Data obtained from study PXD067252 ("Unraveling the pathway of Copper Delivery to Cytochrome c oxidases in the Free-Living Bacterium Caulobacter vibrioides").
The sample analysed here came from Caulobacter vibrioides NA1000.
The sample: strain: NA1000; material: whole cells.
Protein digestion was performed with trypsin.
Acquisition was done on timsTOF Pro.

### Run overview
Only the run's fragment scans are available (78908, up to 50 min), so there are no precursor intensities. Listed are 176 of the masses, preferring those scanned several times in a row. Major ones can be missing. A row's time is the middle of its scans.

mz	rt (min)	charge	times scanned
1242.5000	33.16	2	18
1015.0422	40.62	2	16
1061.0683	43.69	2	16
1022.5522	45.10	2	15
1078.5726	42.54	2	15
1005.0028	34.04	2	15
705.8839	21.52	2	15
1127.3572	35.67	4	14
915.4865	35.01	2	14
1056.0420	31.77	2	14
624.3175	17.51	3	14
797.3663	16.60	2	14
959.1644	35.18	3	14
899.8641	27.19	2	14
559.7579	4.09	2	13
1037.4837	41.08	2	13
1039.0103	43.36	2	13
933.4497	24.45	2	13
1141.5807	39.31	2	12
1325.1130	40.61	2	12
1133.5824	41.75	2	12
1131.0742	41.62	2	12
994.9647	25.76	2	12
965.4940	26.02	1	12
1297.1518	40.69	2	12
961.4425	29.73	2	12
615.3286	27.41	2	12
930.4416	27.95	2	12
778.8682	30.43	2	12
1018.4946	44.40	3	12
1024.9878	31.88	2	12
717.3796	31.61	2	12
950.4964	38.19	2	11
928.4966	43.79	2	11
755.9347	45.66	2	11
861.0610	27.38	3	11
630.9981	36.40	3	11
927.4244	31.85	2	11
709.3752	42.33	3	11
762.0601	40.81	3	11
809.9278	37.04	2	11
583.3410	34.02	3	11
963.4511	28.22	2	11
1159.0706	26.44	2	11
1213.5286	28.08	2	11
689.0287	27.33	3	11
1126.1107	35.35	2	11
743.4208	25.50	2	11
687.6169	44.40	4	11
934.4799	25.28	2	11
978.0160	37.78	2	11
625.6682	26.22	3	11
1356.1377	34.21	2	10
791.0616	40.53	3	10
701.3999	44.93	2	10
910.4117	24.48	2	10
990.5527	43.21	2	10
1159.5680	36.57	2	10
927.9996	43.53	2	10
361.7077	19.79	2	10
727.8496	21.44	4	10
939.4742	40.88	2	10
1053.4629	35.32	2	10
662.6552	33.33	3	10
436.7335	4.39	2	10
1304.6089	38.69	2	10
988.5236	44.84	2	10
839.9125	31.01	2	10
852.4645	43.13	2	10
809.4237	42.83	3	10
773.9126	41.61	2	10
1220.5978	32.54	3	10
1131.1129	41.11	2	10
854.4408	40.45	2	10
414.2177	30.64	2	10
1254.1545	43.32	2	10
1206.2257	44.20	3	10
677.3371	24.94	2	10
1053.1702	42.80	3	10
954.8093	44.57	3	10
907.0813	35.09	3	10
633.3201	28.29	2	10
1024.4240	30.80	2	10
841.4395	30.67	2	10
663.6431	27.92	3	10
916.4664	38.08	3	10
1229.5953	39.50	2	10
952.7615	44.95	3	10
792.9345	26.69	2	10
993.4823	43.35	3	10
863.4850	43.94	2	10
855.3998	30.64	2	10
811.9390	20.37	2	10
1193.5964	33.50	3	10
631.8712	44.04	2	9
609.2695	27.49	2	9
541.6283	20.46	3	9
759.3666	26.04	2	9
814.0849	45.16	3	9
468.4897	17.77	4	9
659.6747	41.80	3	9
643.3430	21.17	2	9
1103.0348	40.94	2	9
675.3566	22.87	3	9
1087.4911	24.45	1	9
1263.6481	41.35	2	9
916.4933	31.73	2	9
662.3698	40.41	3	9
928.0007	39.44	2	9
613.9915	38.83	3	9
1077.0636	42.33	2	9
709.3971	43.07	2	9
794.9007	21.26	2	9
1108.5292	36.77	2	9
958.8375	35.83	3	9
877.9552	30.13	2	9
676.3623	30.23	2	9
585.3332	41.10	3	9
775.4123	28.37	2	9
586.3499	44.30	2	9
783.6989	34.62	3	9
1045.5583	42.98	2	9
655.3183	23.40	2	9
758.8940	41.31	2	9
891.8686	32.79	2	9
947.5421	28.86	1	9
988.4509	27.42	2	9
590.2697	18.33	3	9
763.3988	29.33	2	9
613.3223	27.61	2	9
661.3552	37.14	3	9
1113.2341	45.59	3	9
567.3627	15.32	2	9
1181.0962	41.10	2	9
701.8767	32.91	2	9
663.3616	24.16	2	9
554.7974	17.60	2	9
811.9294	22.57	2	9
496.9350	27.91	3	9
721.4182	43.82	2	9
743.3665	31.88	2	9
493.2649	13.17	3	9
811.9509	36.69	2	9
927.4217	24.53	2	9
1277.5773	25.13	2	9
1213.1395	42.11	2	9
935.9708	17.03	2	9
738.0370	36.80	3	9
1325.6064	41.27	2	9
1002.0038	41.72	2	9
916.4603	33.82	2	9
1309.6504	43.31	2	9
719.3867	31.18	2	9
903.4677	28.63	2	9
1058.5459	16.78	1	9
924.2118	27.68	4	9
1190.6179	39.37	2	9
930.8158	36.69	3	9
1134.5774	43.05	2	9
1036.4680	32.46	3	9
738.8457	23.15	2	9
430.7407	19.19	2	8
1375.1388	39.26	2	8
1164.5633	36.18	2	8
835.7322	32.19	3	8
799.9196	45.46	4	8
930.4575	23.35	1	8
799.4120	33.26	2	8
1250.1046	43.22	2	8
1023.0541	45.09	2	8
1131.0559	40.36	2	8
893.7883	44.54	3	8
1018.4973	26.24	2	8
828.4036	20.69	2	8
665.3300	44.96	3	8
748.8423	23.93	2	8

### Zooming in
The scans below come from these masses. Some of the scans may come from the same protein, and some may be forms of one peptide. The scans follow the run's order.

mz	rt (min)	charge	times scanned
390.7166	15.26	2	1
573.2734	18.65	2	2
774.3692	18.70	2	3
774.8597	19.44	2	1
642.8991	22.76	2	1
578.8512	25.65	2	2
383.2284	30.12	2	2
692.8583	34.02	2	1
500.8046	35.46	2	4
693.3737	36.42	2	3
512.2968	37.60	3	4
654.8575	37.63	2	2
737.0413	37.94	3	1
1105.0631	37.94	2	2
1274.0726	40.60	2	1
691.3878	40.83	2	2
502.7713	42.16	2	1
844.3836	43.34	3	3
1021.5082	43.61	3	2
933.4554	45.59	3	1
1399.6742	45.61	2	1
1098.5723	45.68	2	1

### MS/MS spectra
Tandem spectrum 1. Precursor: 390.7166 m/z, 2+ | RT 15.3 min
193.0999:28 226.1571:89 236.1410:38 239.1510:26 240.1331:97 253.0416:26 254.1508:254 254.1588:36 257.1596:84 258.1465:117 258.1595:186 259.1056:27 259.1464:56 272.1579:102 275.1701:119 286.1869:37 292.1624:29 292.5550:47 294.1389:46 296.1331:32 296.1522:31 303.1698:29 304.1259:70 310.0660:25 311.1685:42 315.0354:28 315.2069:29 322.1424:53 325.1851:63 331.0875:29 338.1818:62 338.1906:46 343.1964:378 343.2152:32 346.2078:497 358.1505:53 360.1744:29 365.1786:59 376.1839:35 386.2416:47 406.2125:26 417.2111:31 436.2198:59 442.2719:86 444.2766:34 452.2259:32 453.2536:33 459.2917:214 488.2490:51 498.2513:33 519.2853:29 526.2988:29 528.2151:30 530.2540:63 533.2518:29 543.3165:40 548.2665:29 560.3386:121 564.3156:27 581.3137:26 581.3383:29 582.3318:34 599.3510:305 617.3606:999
Fragment assignments: {"257.16": "y2-H2O", "258.15": "y2-NH3", "272.16": "y5-NH3++", "275.17": "y2", "304.13": "b3-H2O", "322.14": "b3", "343.20": "GTLA internal", "346.21": "y3", "417.21": "b4-H2O", "459.29": "y4", "488.25": "b5-H2O", "543.32": "y5-NH3", "560.34": "y5", "599.35": "y6-H2O", "617.36": "y6"}
Best candidate: YGTLAQK
Conf.: confident, 99%
Protein: Acyl-CoA dehydrogenase (CCNA_00726, A0A0H3C5E8)

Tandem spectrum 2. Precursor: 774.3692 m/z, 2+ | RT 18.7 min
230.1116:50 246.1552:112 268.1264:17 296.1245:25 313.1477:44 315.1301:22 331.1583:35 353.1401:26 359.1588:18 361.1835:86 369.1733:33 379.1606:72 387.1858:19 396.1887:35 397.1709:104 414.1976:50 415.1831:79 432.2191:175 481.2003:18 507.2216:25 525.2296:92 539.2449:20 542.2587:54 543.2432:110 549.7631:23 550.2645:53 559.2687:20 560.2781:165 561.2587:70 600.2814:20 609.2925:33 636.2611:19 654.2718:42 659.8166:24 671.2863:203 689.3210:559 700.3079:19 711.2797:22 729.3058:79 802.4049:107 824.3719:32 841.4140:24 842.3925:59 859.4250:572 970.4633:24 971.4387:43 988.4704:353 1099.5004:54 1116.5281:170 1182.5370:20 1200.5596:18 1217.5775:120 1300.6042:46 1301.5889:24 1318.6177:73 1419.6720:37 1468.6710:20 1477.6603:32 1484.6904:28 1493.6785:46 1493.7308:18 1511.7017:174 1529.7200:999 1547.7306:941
Fragment assignments: {"230.11": "b2", "246.16": "y2", "313.15": "b3-H2O", "315.13": "QEG internal", "331.16": "b3", "359.16": "TQE internal", "361.18": "y3", "414.20": "b4-H2O", "415.18": "b4-NH3", "432.22": "y4", "542.26": "b5-H2O", "543.24": "b5-NH3", "549.76": "y10-H2O++", "550.26": "y10-NH3++", "560.28": "b5", "600.28": "y11-H2O++", "609.29": "y11++", "659.82": "y12++", "671.29": "b6-H2O", "689.32": "b6", "729.31": "b7-NH3", "802.40": "y7", "841.41": "b8-H2O", "842.39": "b8-NH3", "859.43": "b8", "970.46": "b9-H2O", "971.44": "b9-NH3", "988.47": "b9", "1099.50": "b10-NH3", "1116.53": "b10", "1200.56": "y11-NH3", "1217.58": "y11", "1300.60": "y12-H2O", "1301.59": "y12-NH3", "1318.62": "y12", "1419.67": "y13", "1547.73": "precursor"}
Best candidate: QTTTQEGIEQADAR
Conf.: confident, 99%
Protein: non-specific protein-tyrosine kinase (CCNA_00163, A0A0H3C4L4)

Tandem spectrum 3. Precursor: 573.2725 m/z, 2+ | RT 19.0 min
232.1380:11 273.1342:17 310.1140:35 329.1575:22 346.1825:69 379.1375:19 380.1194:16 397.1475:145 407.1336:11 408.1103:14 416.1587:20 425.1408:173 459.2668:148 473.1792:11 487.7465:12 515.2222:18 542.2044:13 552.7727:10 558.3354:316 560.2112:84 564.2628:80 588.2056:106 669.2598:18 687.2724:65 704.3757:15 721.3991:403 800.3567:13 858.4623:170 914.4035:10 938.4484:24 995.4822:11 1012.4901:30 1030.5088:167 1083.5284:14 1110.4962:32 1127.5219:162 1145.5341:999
Fragment assignments: {"232.14": "y2", "310.11": "GDH internal", "329.16": "y3-NH3", "346.18": "y3", "397.15": "a4", "407.13": "b4-H2O", "416.16": "DHY internal", "425.14": "b4", "459.27": "y4", "473.18": "GDHY internal", "515.22": "DHYV internal", "558.34": "y5", "560.21": "a5", "564.26": "precursor-H2O++", "588.21": "b5", "669.26": "b6-H2O", "687.27": "b6", "704.38": "y6-NH3", "721.40": "y6", "800.36": "b7", "858.46": "y7", "914.40": "b8", "1012.49": "y9-H2O", "1030.51": "y9", "1145.53": "precursor"}
Best candidate: DGDHYVINGR
Conf.: confident, 99%
Protein: Acyl-CoA dehydrogenase (CCNA_00726, A0A0H3C5E8)

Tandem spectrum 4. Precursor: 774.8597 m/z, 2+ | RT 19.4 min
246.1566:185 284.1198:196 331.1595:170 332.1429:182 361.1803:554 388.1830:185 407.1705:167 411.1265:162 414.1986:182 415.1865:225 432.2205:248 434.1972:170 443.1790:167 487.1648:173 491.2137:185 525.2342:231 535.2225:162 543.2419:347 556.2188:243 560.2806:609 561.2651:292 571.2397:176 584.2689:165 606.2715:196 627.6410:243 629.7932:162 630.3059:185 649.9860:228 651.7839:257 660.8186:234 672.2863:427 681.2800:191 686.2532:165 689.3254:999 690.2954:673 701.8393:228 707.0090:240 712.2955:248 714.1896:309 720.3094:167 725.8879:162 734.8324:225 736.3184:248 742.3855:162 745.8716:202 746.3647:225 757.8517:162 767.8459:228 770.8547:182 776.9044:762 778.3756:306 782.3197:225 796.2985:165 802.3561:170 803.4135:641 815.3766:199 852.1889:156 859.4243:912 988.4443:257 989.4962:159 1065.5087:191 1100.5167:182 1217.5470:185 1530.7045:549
Against scan 2, this peptide measures about 0.98 Da heavier. Recurring here: scan 2's y2, y3 and y4. Moved by the same mass: that scan's b3 to 332.14, b6 to 690.30.
Fragment assignments: {"246.16": "y2", "331.16": "TTQ internal", "332.14": "b3", "361.18": "y3", "415.19": "b4-H2O", "432.22": "y4", "543.24": "b5-H2O", "560.28": "y5", "672.29": "b6-H2O", "689.33": "y6", "690.30": "b6", "701.84": "y13-NH3++", "859.42": "y8"}
Best candidate: Q[Deamidated]TTTQEGIEQADAR
Conf.: probable, 95%
Alternatives: QTTTQ[Deamidated]EGIEQADAR (unlikely, 5%)
The peaks do not settle the modification site.
Protein: non-specific protein-tyrosine kinase (CCNA_00163, A0A0H3C4L4)

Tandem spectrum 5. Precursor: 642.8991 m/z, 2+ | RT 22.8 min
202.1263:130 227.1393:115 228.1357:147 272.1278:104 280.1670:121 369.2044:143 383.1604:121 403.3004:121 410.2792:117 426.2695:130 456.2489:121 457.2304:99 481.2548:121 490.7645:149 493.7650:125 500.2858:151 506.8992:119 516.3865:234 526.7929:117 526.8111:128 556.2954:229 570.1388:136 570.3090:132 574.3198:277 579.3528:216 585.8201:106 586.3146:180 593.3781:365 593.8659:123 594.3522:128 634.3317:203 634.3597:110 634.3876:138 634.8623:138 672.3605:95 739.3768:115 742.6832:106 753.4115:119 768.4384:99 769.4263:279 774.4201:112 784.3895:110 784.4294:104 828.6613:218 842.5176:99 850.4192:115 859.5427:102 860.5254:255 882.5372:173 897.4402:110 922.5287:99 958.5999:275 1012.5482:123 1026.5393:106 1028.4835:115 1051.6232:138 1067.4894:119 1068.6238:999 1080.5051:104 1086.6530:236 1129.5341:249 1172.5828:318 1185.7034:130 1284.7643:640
Fragment assignments: {"403.30": "y3", "426.27": "b4", "457.23": "VEDL internal", "516.39": "y4", "634.39": "precursor-NH3++", "958.60": "y8", "1068.62": "y9-H2O", "1086.65": "y9", "1185.70": "y10"}
Best candidate: VVQVVEDLKKK
Conf.: confident, 99%
Protein: Acyl-CoA dehydrogenase (CCNA_00726, A0A0H3C5E8)

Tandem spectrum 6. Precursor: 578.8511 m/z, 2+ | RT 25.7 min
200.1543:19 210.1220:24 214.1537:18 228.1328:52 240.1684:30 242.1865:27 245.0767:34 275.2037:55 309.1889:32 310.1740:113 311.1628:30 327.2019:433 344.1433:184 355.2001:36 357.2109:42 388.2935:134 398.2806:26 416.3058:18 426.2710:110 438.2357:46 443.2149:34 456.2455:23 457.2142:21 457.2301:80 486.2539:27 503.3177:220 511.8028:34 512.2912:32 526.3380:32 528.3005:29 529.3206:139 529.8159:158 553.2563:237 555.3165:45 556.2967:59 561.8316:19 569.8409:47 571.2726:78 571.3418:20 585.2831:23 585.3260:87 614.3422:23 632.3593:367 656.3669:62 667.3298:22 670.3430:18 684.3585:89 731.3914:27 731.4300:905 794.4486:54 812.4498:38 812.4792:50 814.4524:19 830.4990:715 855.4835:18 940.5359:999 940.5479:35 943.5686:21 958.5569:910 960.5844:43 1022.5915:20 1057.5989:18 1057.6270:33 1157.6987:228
Relative to scan 5, the neutral mass is about 128.10 Da lighter. Shared peaks include scan 5's b4. Shifted by that mass: scan 5's y3 to 275.20 (y2 here), y4 to 388.29 (y3 here), y8 to 830.50 (y7 here), y9 to 958.56 (y8 here), y10 to 1057.63 (y9 here).
Fragment assignments: {"228.13": "VQ internal", "242.19": "LK internal", "245.08": "ED internal", "275.20": "y2", "309.19": "b3-H2O", "310.17": "b3-NH3", "327.20": "b3", "344.14": "VED internal", "357.21": "y6-H2O++", "388.29": "y3", "426.27": "b4", "443.21": "VVED internal", "456.25": "QVVE internal", "457.23": "VEDL internal", "486.25": "EDLK internal", "503.32": "y4", "529.32": "y9++", "569.84": "precursor-H2O++", "614.34": "y5-H2O", "632.36": "y5", "731.43": "y6", "812.48": "y7-H2O", "830.50": "y7", "940.55": "y8-H2O", "958.56": "y8", "1057.63": "y9"}
Best candidate: VVQVVEDLKK
Conf.: confident, 99%
Protein: Acyl-CoA dehydrogenase (CCNA_00726, A0A0H3C5E8)

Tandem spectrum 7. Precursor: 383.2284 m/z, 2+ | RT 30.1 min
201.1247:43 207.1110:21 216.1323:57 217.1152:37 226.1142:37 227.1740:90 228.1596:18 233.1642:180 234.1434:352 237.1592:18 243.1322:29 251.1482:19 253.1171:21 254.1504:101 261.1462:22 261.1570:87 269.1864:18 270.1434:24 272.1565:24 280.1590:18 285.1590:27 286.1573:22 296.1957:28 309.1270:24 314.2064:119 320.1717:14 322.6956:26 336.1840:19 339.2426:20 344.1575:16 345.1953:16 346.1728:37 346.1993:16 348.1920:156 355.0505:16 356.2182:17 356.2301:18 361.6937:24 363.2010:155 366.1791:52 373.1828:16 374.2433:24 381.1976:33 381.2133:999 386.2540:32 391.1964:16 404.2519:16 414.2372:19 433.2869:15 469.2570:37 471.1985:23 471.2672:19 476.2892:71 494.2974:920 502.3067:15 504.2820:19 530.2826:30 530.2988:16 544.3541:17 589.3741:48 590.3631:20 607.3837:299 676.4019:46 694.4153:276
Fragment assignments: {"201.12": "SI internal", "216.13": "y2-H2O", "217.12": "y2-NH3", "227.17": "IL internal", "234.14": "y2", "254.15": "b3-H2O", "272.16": "b3", "296.20": "SIL-H2O internal", "314.21": "SIL internal", "348.19": "LFS internal", "363.20": "y3-H2O", "374.24": "ILF internal", "381.21": "y3", "476.29": "y4-H2O", "494.30": "y4", "589.37": "y5-H2O", "590.36": "y5-NH3", "607.38": "y5", "676.40": "y6-H2O", "694.42": "y6"}
Best candidate: ASILFSK
Conf.: confident, 99%
Protein: non-specific protein-tyrosine kinase (CCNA_00163, A0A0H3C4L4)

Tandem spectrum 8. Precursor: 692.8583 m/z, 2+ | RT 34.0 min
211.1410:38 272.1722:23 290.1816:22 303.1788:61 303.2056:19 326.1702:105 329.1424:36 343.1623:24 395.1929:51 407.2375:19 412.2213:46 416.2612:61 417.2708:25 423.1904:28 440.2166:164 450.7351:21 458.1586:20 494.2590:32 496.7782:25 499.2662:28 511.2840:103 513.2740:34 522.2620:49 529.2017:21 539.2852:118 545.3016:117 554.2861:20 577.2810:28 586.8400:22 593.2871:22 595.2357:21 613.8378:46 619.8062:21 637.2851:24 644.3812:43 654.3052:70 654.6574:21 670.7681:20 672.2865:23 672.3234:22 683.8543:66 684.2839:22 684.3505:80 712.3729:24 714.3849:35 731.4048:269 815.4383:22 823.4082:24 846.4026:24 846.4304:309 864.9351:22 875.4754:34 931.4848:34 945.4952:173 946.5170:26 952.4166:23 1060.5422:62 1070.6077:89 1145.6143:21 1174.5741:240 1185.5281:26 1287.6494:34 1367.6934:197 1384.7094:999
Fragment assignments: {"211.14": "b2", "303.18": "y2", "326.17": "b3", "329.14": "DNV internal", "343.16": "LDN internal", "412.22": "a4", "416.26": "y3", "423.19": "b4-NH3", "440.22": "b4", "511.28": "a5", "522.26": "b5-NH3", "539.29": "b5", "545.30": "y4", "637.29": "b6-NH3", "644.38": "y5", "654.31": "b6", "683.85": "precursor-H2O++", "684.35": "precursor-NH3++", "714.38": "y6-NH3", "731.40": "y6", "846.43": "y7", "945.50": "y8", "952.42": "b9-NH3", "1174.57": "y10", "1287.65": "y11", "1384.71": "precursor"}
Best candidate: PLDNVDSVELQR
Conf.: confident, 99%
Protein: non-specific protein-tyrosine kinase (CCNA_00163, A0A0H3C4L4)

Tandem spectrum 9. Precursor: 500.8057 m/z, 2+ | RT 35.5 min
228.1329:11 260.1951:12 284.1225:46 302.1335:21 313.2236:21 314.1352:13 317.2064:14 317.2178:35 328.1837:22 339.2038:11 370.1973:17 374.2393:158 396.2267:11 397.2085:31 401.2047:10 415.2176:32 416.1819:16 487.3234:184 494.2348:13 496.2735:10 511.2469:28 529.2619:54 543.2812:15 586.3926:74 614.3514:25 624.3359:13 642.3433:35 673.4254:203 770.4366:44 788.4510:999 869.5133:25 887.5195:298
Fragment assignments: {"228.13": "LGG internal", "260.20": "y2", "284.12": "VDS-H2O internal", "302.13": "VDS internal", "317.22": "y3", "328.18": "b3", "374.24": "y4", "397.21": "b4-H2O", "401.20": "VDSV internal", "415.22": "b4", "487.32": "y5", "496.27": "b5-H2O", "586.39": "y6", "673.43": "y7", "770.44": "y8-H2O", "788.45": "y8", "869.51": "y9-H2O", "887.52": "y9"}
Best candidate: IVDSVLGGLK
Conf.: confident, 99%
Protein: non-specific protein-tyrosine kinase (CCNA_00163, A0A0H3C4L4)

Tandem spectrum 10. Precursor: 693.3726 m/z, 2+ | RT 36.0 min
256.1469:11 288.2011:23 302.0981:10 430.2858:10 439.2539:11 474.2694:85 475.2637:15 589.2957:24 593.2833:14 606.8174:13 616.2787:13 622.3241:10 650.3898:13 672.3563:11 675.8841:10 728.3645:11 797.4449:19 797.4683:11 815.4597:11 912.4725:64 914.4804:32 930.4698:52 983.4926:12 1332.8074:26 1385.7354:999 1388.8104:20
Fragment assignments: {"288.20": "y2", "474.27": "y4", "589.30": "y5", "797.44": "b6", "912.47": "b7", "930.47": "y8", "1385.74": "precursor"}
Best candidate: WLRPLMN[Deamidated]GEIR
Conf.: probable, 85%
Protein: Acyl-CoA dehydrogenase (CCNA_00726, A0A0H3C5E8)

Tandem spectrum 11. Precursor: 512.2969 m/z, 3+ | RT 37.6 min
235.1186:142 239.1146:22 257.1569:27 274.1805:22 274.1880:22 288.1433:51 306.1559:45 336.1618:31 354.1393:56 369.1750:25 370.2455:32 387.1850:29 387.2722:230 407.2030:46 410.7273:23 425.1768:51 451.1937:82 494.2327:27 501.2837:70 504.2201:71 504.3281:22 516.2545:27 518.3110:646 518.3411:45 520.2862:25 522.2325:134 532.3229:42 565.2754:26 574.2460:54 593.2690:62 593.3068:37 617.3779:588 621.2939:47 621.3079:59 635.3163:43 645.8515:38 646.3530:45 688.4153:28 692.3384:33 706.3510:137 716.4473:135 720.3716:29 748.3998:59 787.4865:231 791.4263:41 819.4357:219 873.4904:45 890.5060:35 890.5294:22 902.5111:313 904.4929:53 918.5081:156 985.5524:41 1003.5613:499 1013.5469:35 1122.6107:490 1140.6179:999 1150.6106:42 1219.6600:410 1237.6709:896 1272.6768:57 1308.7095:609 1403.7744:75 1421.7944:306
Fragment assignments: {"235.12": "PH internal", "239.11": "HT internal", "257.16": "y2-NH3", "274.19": "y2", "306.16": "APH internal", "354.14": "HTD internal", "370.25": "y3-NH3", "387.19": "TDAV internal", "387.27": "y3", "407.20": "APHT internal", "425.18": "HTDA internal", "451.19": "PHTD internal", "501.28": "y4-NH3", "504.33": "a5", "518.31": "y4", "522.23": "PHTDA internal", "532.32": "b5", "617.38": "y5", "645.85": "y12-H2O++", "646.35": "y12-H2O++ M+1", "716.45": "y6", "748.40": "b7", "787.49": "y7", "819.44": "b8", "890.51": "a9", "902.51": "y8", "918.51": "b9", "985.55": "y9-H2O", "1003.56": "y9", "1122.61": "y10-H2O", "1140.62": "y10", "1219.66": "y11-H2O", "1237.67": "y11", "1308.71": "y12", "1403.77": "y13-H2O", "1421.79": "y13"}
Best candidate: ILAPHTDAVVMLVR
Conf.: confident, 99%
Protein: non-specific protein-tyrosine kinase (CCNA_00163, A0A0H3C4L4)

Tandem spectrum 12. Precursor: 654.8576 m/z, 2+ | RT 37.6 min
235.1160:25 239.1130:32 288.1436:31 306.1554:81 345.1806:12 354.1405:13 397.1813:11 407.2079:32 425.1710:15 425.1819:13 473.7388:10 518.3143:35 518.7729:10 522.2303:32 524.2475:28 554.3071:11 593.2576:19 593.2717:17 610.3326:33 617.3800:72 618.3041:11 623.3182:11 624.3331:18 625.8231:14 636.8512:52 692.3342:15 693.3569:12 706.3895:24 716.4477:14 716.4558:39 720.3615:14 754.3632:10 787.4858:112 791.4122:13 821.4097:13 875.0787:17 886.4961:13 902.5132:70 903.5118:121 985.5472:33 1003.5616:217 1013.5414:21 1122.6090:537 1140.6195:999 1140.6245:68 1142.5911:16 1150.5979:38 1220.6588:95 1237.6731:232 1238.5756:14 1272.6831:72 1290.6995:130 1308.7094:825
Relative to scan 11, the neutral mass is about 226.17 Da lighter. The peaks in common include that scan's y4, y5, y6, y7, y8, y9, y10 and y11. Shifted by that mass: that scan's b5 to 306.16 (b3 here), b7 to 522.23 (b5 here), b8 to 593.27 (b6 here), b9 to 692.33 (b7 here).
Fragment assignments: {"239.11": "HT internal", "288.14": "b3-H2O", "306.16": "b3", "354.14": "HTD internal", "407.21": "b4", "518.31": "y4", "522.23": "b5", "593.27": "b6", "610.33": "y11-H2O++", "617.38": "y5", "692.33": "b7", "716.45": "y6", "787.49": "y7", "791.41": "b8", "902.51": "y8", "985.55": "y9-H2O", "1003.56": "y9", "1122.61": "y10-H2O", "1140.62": "y10", "1237.67": "y11", "1308.71": "precursor"}
Best candidate: APHTDAVVMLVR
Conf.: confident, 99%
Protein: non-specific protein-tyrosine kinase (CCNA_00163, A0A0H3C4L4)

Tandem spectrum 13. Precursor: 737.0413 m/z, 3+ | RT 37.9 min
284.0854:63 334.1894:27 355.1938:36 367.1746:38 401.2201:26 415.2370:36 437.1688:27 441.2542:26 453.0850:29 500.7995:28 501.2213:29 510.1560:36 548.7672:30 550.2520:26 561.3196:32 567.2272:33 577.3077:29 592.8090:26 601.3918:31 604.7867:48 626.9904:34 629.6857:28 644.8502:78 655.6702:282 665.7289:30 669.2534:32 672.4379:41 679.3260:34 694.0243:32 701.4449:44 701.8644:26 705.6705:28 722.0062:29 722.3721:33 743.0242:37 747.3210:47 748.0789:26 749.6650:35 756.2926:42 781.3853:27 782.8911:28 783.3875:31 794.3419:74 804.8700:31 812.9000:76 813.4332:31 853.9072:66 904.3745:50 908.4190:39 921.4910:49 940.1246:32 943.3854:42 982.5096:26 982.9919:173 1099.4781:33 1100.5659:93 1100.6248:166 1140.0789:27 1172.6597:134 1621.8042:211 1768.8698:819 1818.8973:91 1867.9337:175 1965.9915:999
Fragment assignments: {"401.22": "PVFG internal", "441.25": "b4", "601.39": "y5", "655.67": "y18+++", "672.44": "y6", "782.89": "y14++", "783.39": "y14++ M+1", "804.87": "b15++", "982.99": "y18++", "1100.62": "y10", "1621.80": "y15", "1768.87": "y16", "1867.93": "y17"}
Best candidate: MLPVFGYDDAPHGHAEVILK
Conf.: probable, 90%
Protein: Acyl-CoA dehydrogenase (CCNA_00726, A0A0H3C5E8)

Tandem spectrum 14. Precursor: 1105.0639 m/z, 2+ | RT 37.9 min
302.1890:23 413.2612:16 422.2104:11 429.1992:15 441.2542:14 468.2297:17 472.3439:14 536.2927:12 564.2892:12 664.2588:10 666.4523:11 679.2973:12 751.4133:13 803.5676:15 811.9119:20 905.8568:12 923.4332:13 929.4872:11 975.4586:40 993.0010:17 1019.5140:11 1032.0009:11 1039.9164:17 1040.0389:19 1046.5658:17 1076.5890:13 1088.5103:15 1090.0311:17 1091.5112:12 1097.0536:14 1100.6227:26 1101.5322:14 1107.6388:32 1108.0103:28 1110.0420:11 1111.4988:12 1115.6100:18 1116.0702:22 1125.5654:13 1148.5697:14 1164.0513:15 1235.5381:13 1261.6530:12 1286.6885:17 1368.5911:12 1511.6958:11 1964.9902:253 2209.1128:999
Fragment assignments: {"413.26": "a4", "441.25": "b4", "472.34": "y4", "923.43": "b8", "975.46": "b18++", "1032.00": "b19++", "1100.62": "y10", "1286.69": "y12", "1964.99": "y18", "2209.11": "precursor"}
Best candidate: MLPVFGYDDAPHGHAEVILK
Conf.: probable, 90%
Protein: Acyl-CoA dehydrogenase (CCNA_00726, A0A0H3C5E8)

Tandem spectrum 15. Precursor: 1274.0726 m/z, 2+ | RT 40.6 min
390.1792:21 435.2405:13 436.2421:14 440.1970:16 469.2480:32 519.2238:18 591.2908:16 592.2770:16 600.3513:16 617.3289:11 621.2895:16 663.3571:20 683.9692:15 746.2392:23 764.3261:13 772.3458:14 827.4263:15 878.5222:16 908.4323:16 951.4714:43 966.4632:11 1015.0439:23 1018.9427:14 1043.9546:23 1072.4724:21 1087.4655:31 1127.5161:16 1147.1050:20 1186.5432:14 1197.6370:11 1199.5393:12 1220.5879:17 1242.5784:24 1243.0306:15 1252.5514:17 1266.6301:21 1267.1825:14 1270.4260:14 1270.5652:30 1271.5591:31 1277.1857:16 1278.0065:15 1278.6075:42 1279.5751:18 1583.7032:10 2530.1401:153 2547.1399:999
Fragment assignments: {"435.24": "y3", "663.36": "y5", "908.43": "y7", "951.47": "b9", "1252.55": "b12-NH3", "2547.14": "precursor"}
Best candidate: VGFASEVFNC[Carbamidomethyl]SAPDTGNMEVLM[Oxidation]R
Conf.: possible, 60%
Protein: Acyl-CoA dehydrogenase (CCNA_00726, A0A0H3C5E8), if the peptide is right

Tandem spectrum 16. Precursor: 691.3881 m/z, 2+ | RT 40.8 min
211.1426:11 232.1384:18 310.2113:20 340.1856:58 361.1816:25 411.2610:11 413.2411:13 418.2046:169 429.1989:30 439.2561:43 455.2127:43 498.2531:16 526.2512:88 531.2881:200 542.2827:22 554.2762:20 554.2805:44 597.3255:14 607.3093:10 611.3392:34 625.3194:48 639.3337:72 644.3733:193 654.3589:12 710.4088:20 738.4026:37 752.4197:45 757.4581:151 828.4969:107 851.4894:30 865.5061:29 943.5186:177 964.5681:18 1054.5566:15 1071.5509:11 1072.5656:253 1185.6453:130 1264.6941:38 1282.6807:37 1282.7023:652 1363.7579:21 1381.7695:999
Fragment assignments: {"211.14": "PI internal", "232.14": "y2", "310.21": "b3", "340.19": "PIE internal", "361.18": "y3", "411.26": "a4", "413.24": "DALL internal", "418.20": "y4", "429.20": "IEDA internal", "439.26": "b4", "455.21": "PIED internal", "526.25": "PIEDA internal", "531.29": "y5", "554.28": "b5", "597.33": "a6", "607.31": "b6-H2O", "625.32": "b6", "639.33": "PIEDAL internal", "644.37": "y6", "710.41": "a7", "738.40": "b7", "757.46": "y7", "828.50": "y8", "851.49": "b8", "943.52": "y9", "964.57": "b9", "1054.56": "y10-H2O", "1072.57": "y10", "1185.65": "y11", "1264.69": "y12-H2O", "1282.70": "y12", "1381.77": "precursor"}
Best candidate: VPIEDALLLGEGR
Conf.: confident, 99%
Protein: Acyl-CoA dehydrogenase (CCNA_00726, A0A0H3C5E8)

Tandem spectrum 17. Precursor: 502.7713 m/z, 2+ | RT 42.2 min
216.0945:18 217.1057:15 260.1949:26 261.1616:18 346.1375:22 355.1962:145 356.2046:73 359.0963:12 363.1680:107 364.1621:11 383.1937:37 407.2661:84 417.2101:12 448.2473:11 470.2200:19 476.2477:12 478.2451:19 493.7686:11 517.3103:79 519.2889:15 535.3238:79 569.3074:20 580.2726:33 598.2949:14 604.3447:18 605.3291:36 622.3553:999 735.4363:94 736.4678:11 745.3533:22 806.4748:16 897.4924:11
Fragment assignments: {"260.19": "y2", "261.16": "FL internal", "355.20": "a4", "363.17": "SQF internal", "383.19": "b4", "407.27": "y3", "470.22": "b5", "476.25": "ISQF internal", "493.77": "precursor-H2O++", "517.31": "y4-H2O", "535.32": "y4", "580.27": "b6-H2O", "598.29": "b6", "604.34": "y5-H2O", "605.33": "y5-NH3", "622.36": "y5", "735.44": "y6", "745.35": "b7", "806.47": "y7"}
Best candidate: [Gln->pyro-Glu]-QSAISQFLK
Conf.: probable, 90%
Protein: non-specific protein-tyrosine kinase (CCNA_00163, A0A0H3C4L4)

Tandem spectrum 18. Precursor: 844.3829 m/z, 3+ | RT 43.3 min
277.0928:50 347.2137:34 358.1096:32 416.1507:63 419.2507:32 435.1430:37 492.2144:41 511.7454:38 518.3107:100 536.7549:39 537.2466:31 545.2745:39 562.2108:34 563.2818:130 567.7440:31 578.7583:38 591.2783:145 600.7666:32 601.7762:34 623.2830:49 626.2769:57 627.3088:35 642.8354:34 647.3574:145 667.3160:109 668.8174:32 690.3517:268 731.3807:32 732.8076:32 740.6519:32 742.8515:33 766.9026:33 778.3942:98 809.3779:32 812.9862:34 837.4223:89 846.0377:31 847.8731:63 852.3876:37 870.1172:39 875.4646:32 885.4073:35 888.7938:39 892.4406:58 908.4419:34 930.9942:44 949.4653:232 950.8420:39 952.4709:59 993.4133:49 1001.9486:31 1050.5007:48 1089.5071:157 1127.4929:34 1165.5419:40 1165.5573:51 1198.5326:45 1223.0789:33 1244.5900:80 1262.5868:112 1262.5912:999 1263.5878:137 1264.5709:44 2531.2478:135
Fragment assignments: {"419.25": "y3", "518.31": "y4", "563.28": "a6", "591.28": "b6", "623.28": "y11-NH3++", "647.36": "y5", "667.32": "y12++", "690.35": "b7", "778.39": "y6", "837.42": "b8", "847.87": "y15++", "892.44": "y7", "949.47": "y8", "1050.50": "y9", "1165.54": "y10", "1198.53": "b11", "1244.59": "y11-H2O", "1262.59": "y11", "1263.59": "y11 M+1"}
Best candidate: VGFASEVFNC[Carbamidomethyl]SAPDTGNMEVLMR
Conf.: confident, 99%
Protein: Acyl-CoA dehydrogenase (CCNA_00726, A0A0H3C5E8)

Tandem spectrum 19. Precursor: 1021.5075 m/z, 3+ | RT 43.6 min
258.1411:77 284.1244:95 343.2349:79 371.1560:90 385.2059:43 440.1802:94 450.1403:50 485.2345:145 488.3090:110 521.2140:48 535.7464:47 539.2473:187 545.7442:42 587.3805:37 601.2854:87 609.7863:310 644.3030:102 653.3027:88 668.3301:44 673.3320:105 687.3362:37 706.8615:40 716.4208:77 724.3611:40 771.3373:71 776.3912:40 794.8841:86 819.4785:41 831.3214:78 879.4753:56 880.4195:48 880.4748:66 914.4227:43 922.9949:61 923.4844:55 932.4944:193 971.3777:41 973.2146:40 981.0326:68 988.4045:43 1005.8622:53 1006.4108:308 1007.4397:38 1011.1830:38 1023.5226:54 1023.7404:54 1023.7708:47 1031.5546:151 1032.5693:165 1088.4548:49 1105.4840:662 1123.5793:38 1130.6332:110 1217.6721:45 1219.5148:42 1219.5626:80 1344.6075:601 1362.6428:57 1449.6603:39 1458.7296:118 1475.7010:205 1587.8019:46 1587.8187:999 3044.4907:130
Fragment assignments: {"284.12": "PAD internal", "371.16": "PADS internal", "485.23": "b4", "488.31": "y4", "587.38": "y5", "716.42": "y6", "831.32": "b7-NH3", "879.48": "y17++", "922.99": "y18++", "932.49": "y8", "988.40": "b9-H2O", "1006.41": "b9", "1031.55": "y9", "1088.45": "b10-NH3", "1105.48": "b10", "1130.63": "y10", "1217.67": "y11", "1344.61": "b13-H2O", "1362.64": "b13", "1458.73": "y28-H2O++", "1475.70": "b14", "1587.82": "y15"}
Best candidate: QEQVTDM[Oxidation]SAVLSGLPADSSVVDTEVEVLK
Conf.: confident, 99%
Protein: non-specific protein-tyrosine kinase (CCNA_00163, A0A0H3C4L4)

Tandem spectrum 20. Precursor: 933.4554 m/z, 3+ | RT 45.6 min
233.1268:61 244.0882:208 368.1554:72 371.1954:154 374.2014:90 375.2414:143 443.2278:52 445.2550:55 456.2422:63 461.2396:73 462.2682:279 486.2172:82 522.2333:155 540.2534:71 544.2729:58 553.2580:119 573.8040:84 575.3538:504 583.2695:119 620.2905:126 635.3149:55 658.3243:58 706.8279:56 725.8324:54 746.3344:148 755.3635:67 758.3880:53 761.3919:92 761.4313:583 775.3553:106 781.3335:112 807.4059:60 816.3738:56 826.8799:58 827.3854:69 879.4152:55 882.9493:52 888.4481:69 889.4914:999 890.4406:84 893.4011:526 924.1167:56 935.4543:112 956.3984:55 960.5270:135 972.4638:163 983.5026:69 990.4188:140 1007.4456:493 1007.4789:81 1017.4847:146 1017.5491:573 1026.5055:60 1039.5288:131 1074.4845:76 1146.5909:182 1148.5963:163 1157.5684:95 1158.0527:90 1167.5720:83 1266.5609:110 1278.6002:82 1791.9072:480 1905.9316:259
Fragment assignments: {"371.20": "b3", "375.24": "y3", "445.26": "y8++", "461.24": "PYLS internal", "462.27": "y4", "486.22": "b4", "522.23": "PYFN internal", "573.80": "y11++", "575.35": "y5", "583.27": "b5", "746.33": "b6", "761.43": "y6", "889.49": "y8", "893.40": "b7", "960.53": "y9", "990.42": "b8-NH3", "1007.45": "b8", "1017.55": "y10", "1146.59": "y11", "1278.60": "y23++", "1791.91": "y17", "1905.93": "y18"}
Best candidate: LEQDPYFNPYLSNAEGAGAWLSTVR
Conf.: confident, 99%
Protein: non-specific protein-tyrosine kinase (CCNA_00163, A0A0H3C4L4)

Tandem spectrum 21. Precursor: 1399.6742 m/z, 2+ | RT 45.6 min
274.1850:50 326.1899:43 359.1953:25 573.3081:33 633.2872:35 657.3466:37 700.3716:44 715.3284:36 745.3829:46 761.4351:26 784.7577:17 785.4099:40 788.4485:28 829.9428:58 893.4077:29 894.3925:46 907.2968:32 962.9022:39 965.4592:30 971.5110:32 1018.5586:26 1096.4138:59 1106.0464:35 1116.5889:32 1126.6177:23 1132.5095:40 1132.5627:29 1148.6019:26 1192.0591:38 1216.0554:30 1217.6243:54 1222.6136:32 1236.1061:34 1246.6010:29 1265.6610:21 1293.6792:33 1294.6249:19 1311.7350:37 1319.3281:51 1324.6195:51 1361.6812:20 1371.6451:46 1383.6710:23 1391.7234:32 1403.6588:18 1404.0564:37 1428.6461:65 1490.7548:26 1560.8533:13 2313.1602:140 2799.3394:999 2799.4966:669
Fragment assignments: {"274.19": "y2", "657.35": "y13-H2O++", "761.44": "y6", "893.41": "b7", "1217.62": "y12", "2313.16": "y21"}
Best candidate: LEQDPYFNPYLSNAEGAGAWLSTVR
Conf.: possible, 60%
Protein: non-specific protein-tyrosine kinase (CCNA_00163, A0A0H3C4L4), if the peptide is right

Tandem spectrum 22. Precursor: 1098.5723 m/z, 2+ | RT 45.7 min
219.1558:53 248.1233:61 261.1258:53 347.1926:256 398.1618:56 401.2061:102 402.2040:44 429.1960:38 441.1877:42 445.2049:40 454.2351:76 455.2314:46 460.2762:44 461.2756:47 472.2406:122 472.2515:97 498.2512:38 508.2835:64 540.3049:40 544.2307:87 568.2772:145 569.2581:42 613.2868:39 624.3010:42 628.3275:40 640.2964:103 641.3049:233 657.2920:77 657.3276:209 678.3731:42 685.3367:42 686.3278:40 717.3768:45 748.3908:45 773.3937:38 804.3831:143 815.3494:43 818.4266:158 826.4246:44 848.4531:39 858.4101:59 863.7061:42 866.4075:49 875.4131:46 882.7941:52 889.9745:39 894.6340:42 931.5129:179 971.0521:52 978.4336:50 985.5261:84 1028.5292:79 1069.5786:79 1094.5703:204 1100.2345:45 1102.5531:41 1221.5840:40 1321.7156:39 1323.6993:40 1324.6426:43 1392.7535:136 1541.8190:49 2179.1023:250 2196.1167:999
Fragment assignments: {"347.19": "y3", "401.21": "b4", "454.24": "b5-H2O", "460.28": "y4", "472.24": "b5", "568.28": "b6-H2O", "569.26": "b6-NH3", "640.30": "b7-NH3", "657.33": "b7", "717.38": "y6", "804.38": "b8", "818.43": "y7", "858.41": "b9-NH3", "875.41": "b9", "931.51": "y8", "1094.57": "y9", "1102.55": "b11", "1321.72": "y11", "1392.75": "y12", "2196.12": "precursor"}
Best candidate: ASELANAFANLYLTEQLEAK
Conf.: probable, 90%
Protein: non-specific protein-tyrosine kinase (CCNA_00163, A0A0H3C4L4)

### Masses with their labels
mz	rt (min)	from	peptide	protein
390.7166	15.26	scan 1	YGTLAQK	Acyl-CoA dehydrogenase (A0A0H3C5E8)
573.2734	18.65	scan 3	DGDHYVINGR	Acyl-CoA dehydrogenase (A0A0H3C5E8)
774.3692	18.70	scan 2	QTTTQEGIEQADAR	non-specific protein-tyrosine kinase (A0A0H3C4L4)
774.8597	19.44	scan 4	Q[Deamidated]TTTQEGIEQADAR (site uncertain)	non-specific protein-tyrosine kinase (A0A0H3C4L4)
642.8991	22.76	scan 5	VVQVVEDLKKK	Acyl-CoA dehydrogenase (A0A0H3C5E8)
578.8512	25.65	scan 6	VVQVVEDLKK	Acyl-CoA dehydrogenase (A0A0H3C5E8)
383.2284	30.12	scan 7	ASILFSK	non-specific protein-tyrosine kinase (A0A0H3C4L4)
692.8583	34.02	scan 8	PLDNVDSVELQR	non-specific protein-tyrosine kinase (A0A0H3C4L4)
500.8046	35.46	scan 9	IVDSVLGGLK	non-specific protein-tyrosine kinase (A0A0H3C4L4)
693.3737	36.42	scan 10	WLRPLMN[Deamidated]GEIR	Acyl-CoA dehydrogenase (A0A0H3C5E8)
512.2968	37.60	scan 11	ILAPHTDAVVMLVR	non-specific protein-tyrosine kinase (A0A0H3C4L4)
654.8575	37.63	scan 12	APHTDAVVMLVR	non-specific protein-tyrosine kinase (A0A0H3C4L4)
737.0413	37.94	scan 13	MLPVFGYDDAPHGHAEVILK	Acyl-CoA dehydrogenase (A0A0H3C5E8)
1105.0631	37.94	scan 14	MLPVFGYDDAPHGHAEVILK	Acyl-CoA dehydrogenase (A0A0H3C5E8)
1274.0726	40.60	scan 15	VGFASEVFNC[Carbamidomethyl]SAPDTGNMEVLM[Oxidation]R (uncertain)	Acyl-CoA dehydrogenase (A0A0H3C5E8), if the peptide is right
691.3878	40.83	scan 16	VPIEDALLLGEGR	Acyl-CoA dehydrogenase (A0A0H3C5E8)
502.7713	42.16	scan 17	[Gln->pyro-Glu]-QSAISQFLK	non-specific protein-tyrosine kinase (A0A0H3C4L4)
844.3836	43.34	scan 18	VGFASEVFNC[Carbamidomethyl]SAPDTGNMEVLMR	Acyl-CoA dehydrogenase (A0A0H3C5E8)
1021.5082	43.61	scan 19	QEQVTDM[Oxidation]SAVLSGLPADSSVVDTEVEVLK	non-specific protein-tyrosine kinase (A0A0H3C4L4)
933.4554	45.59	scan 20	LEQDPYFNPYLSNAEGAGAWLSTVR	non-specific protein-tyrosine kinase (A0A0H3C4L4)
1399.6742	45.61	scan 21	LEQDPYFNPYLSNAEGAGAWLSTVR (uncertain)	non-specific protein-tyrosine kinase (A0A0H3C4L4), if the peptide is right
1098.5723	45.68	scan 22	ASELANAFANLYLTEQLEAK	non-specific protein-tyrosine kinase (A0A0H3C4L4)

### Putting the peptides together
- Scans 1, 3, 5, 6, 10, 13, 14, 16 and 18: 8 peptides of Acyl-CoA dehydrogenase (CCNA_00726, A0A0H3C5E8). These scans cover residues 45-55, 101-130, 133-143, 168-177, 226-245 and 249-261 of its 435 residues. Scan 15 may belong here too.
- Scans 2, 4, 7, 8, 9, 11, 12, 17, 19, 20 and 22: 10 peptides of non-specific protein-tyrosine kinase (CCNA_00163, A0A0H3C4L4). These scans cover residues 71-99, 113-137, 142-153, 158-167, 189-208, 416-429, 531-537, 583-591 and 669-682 of its 739 residues. Scan 21 may belong here too.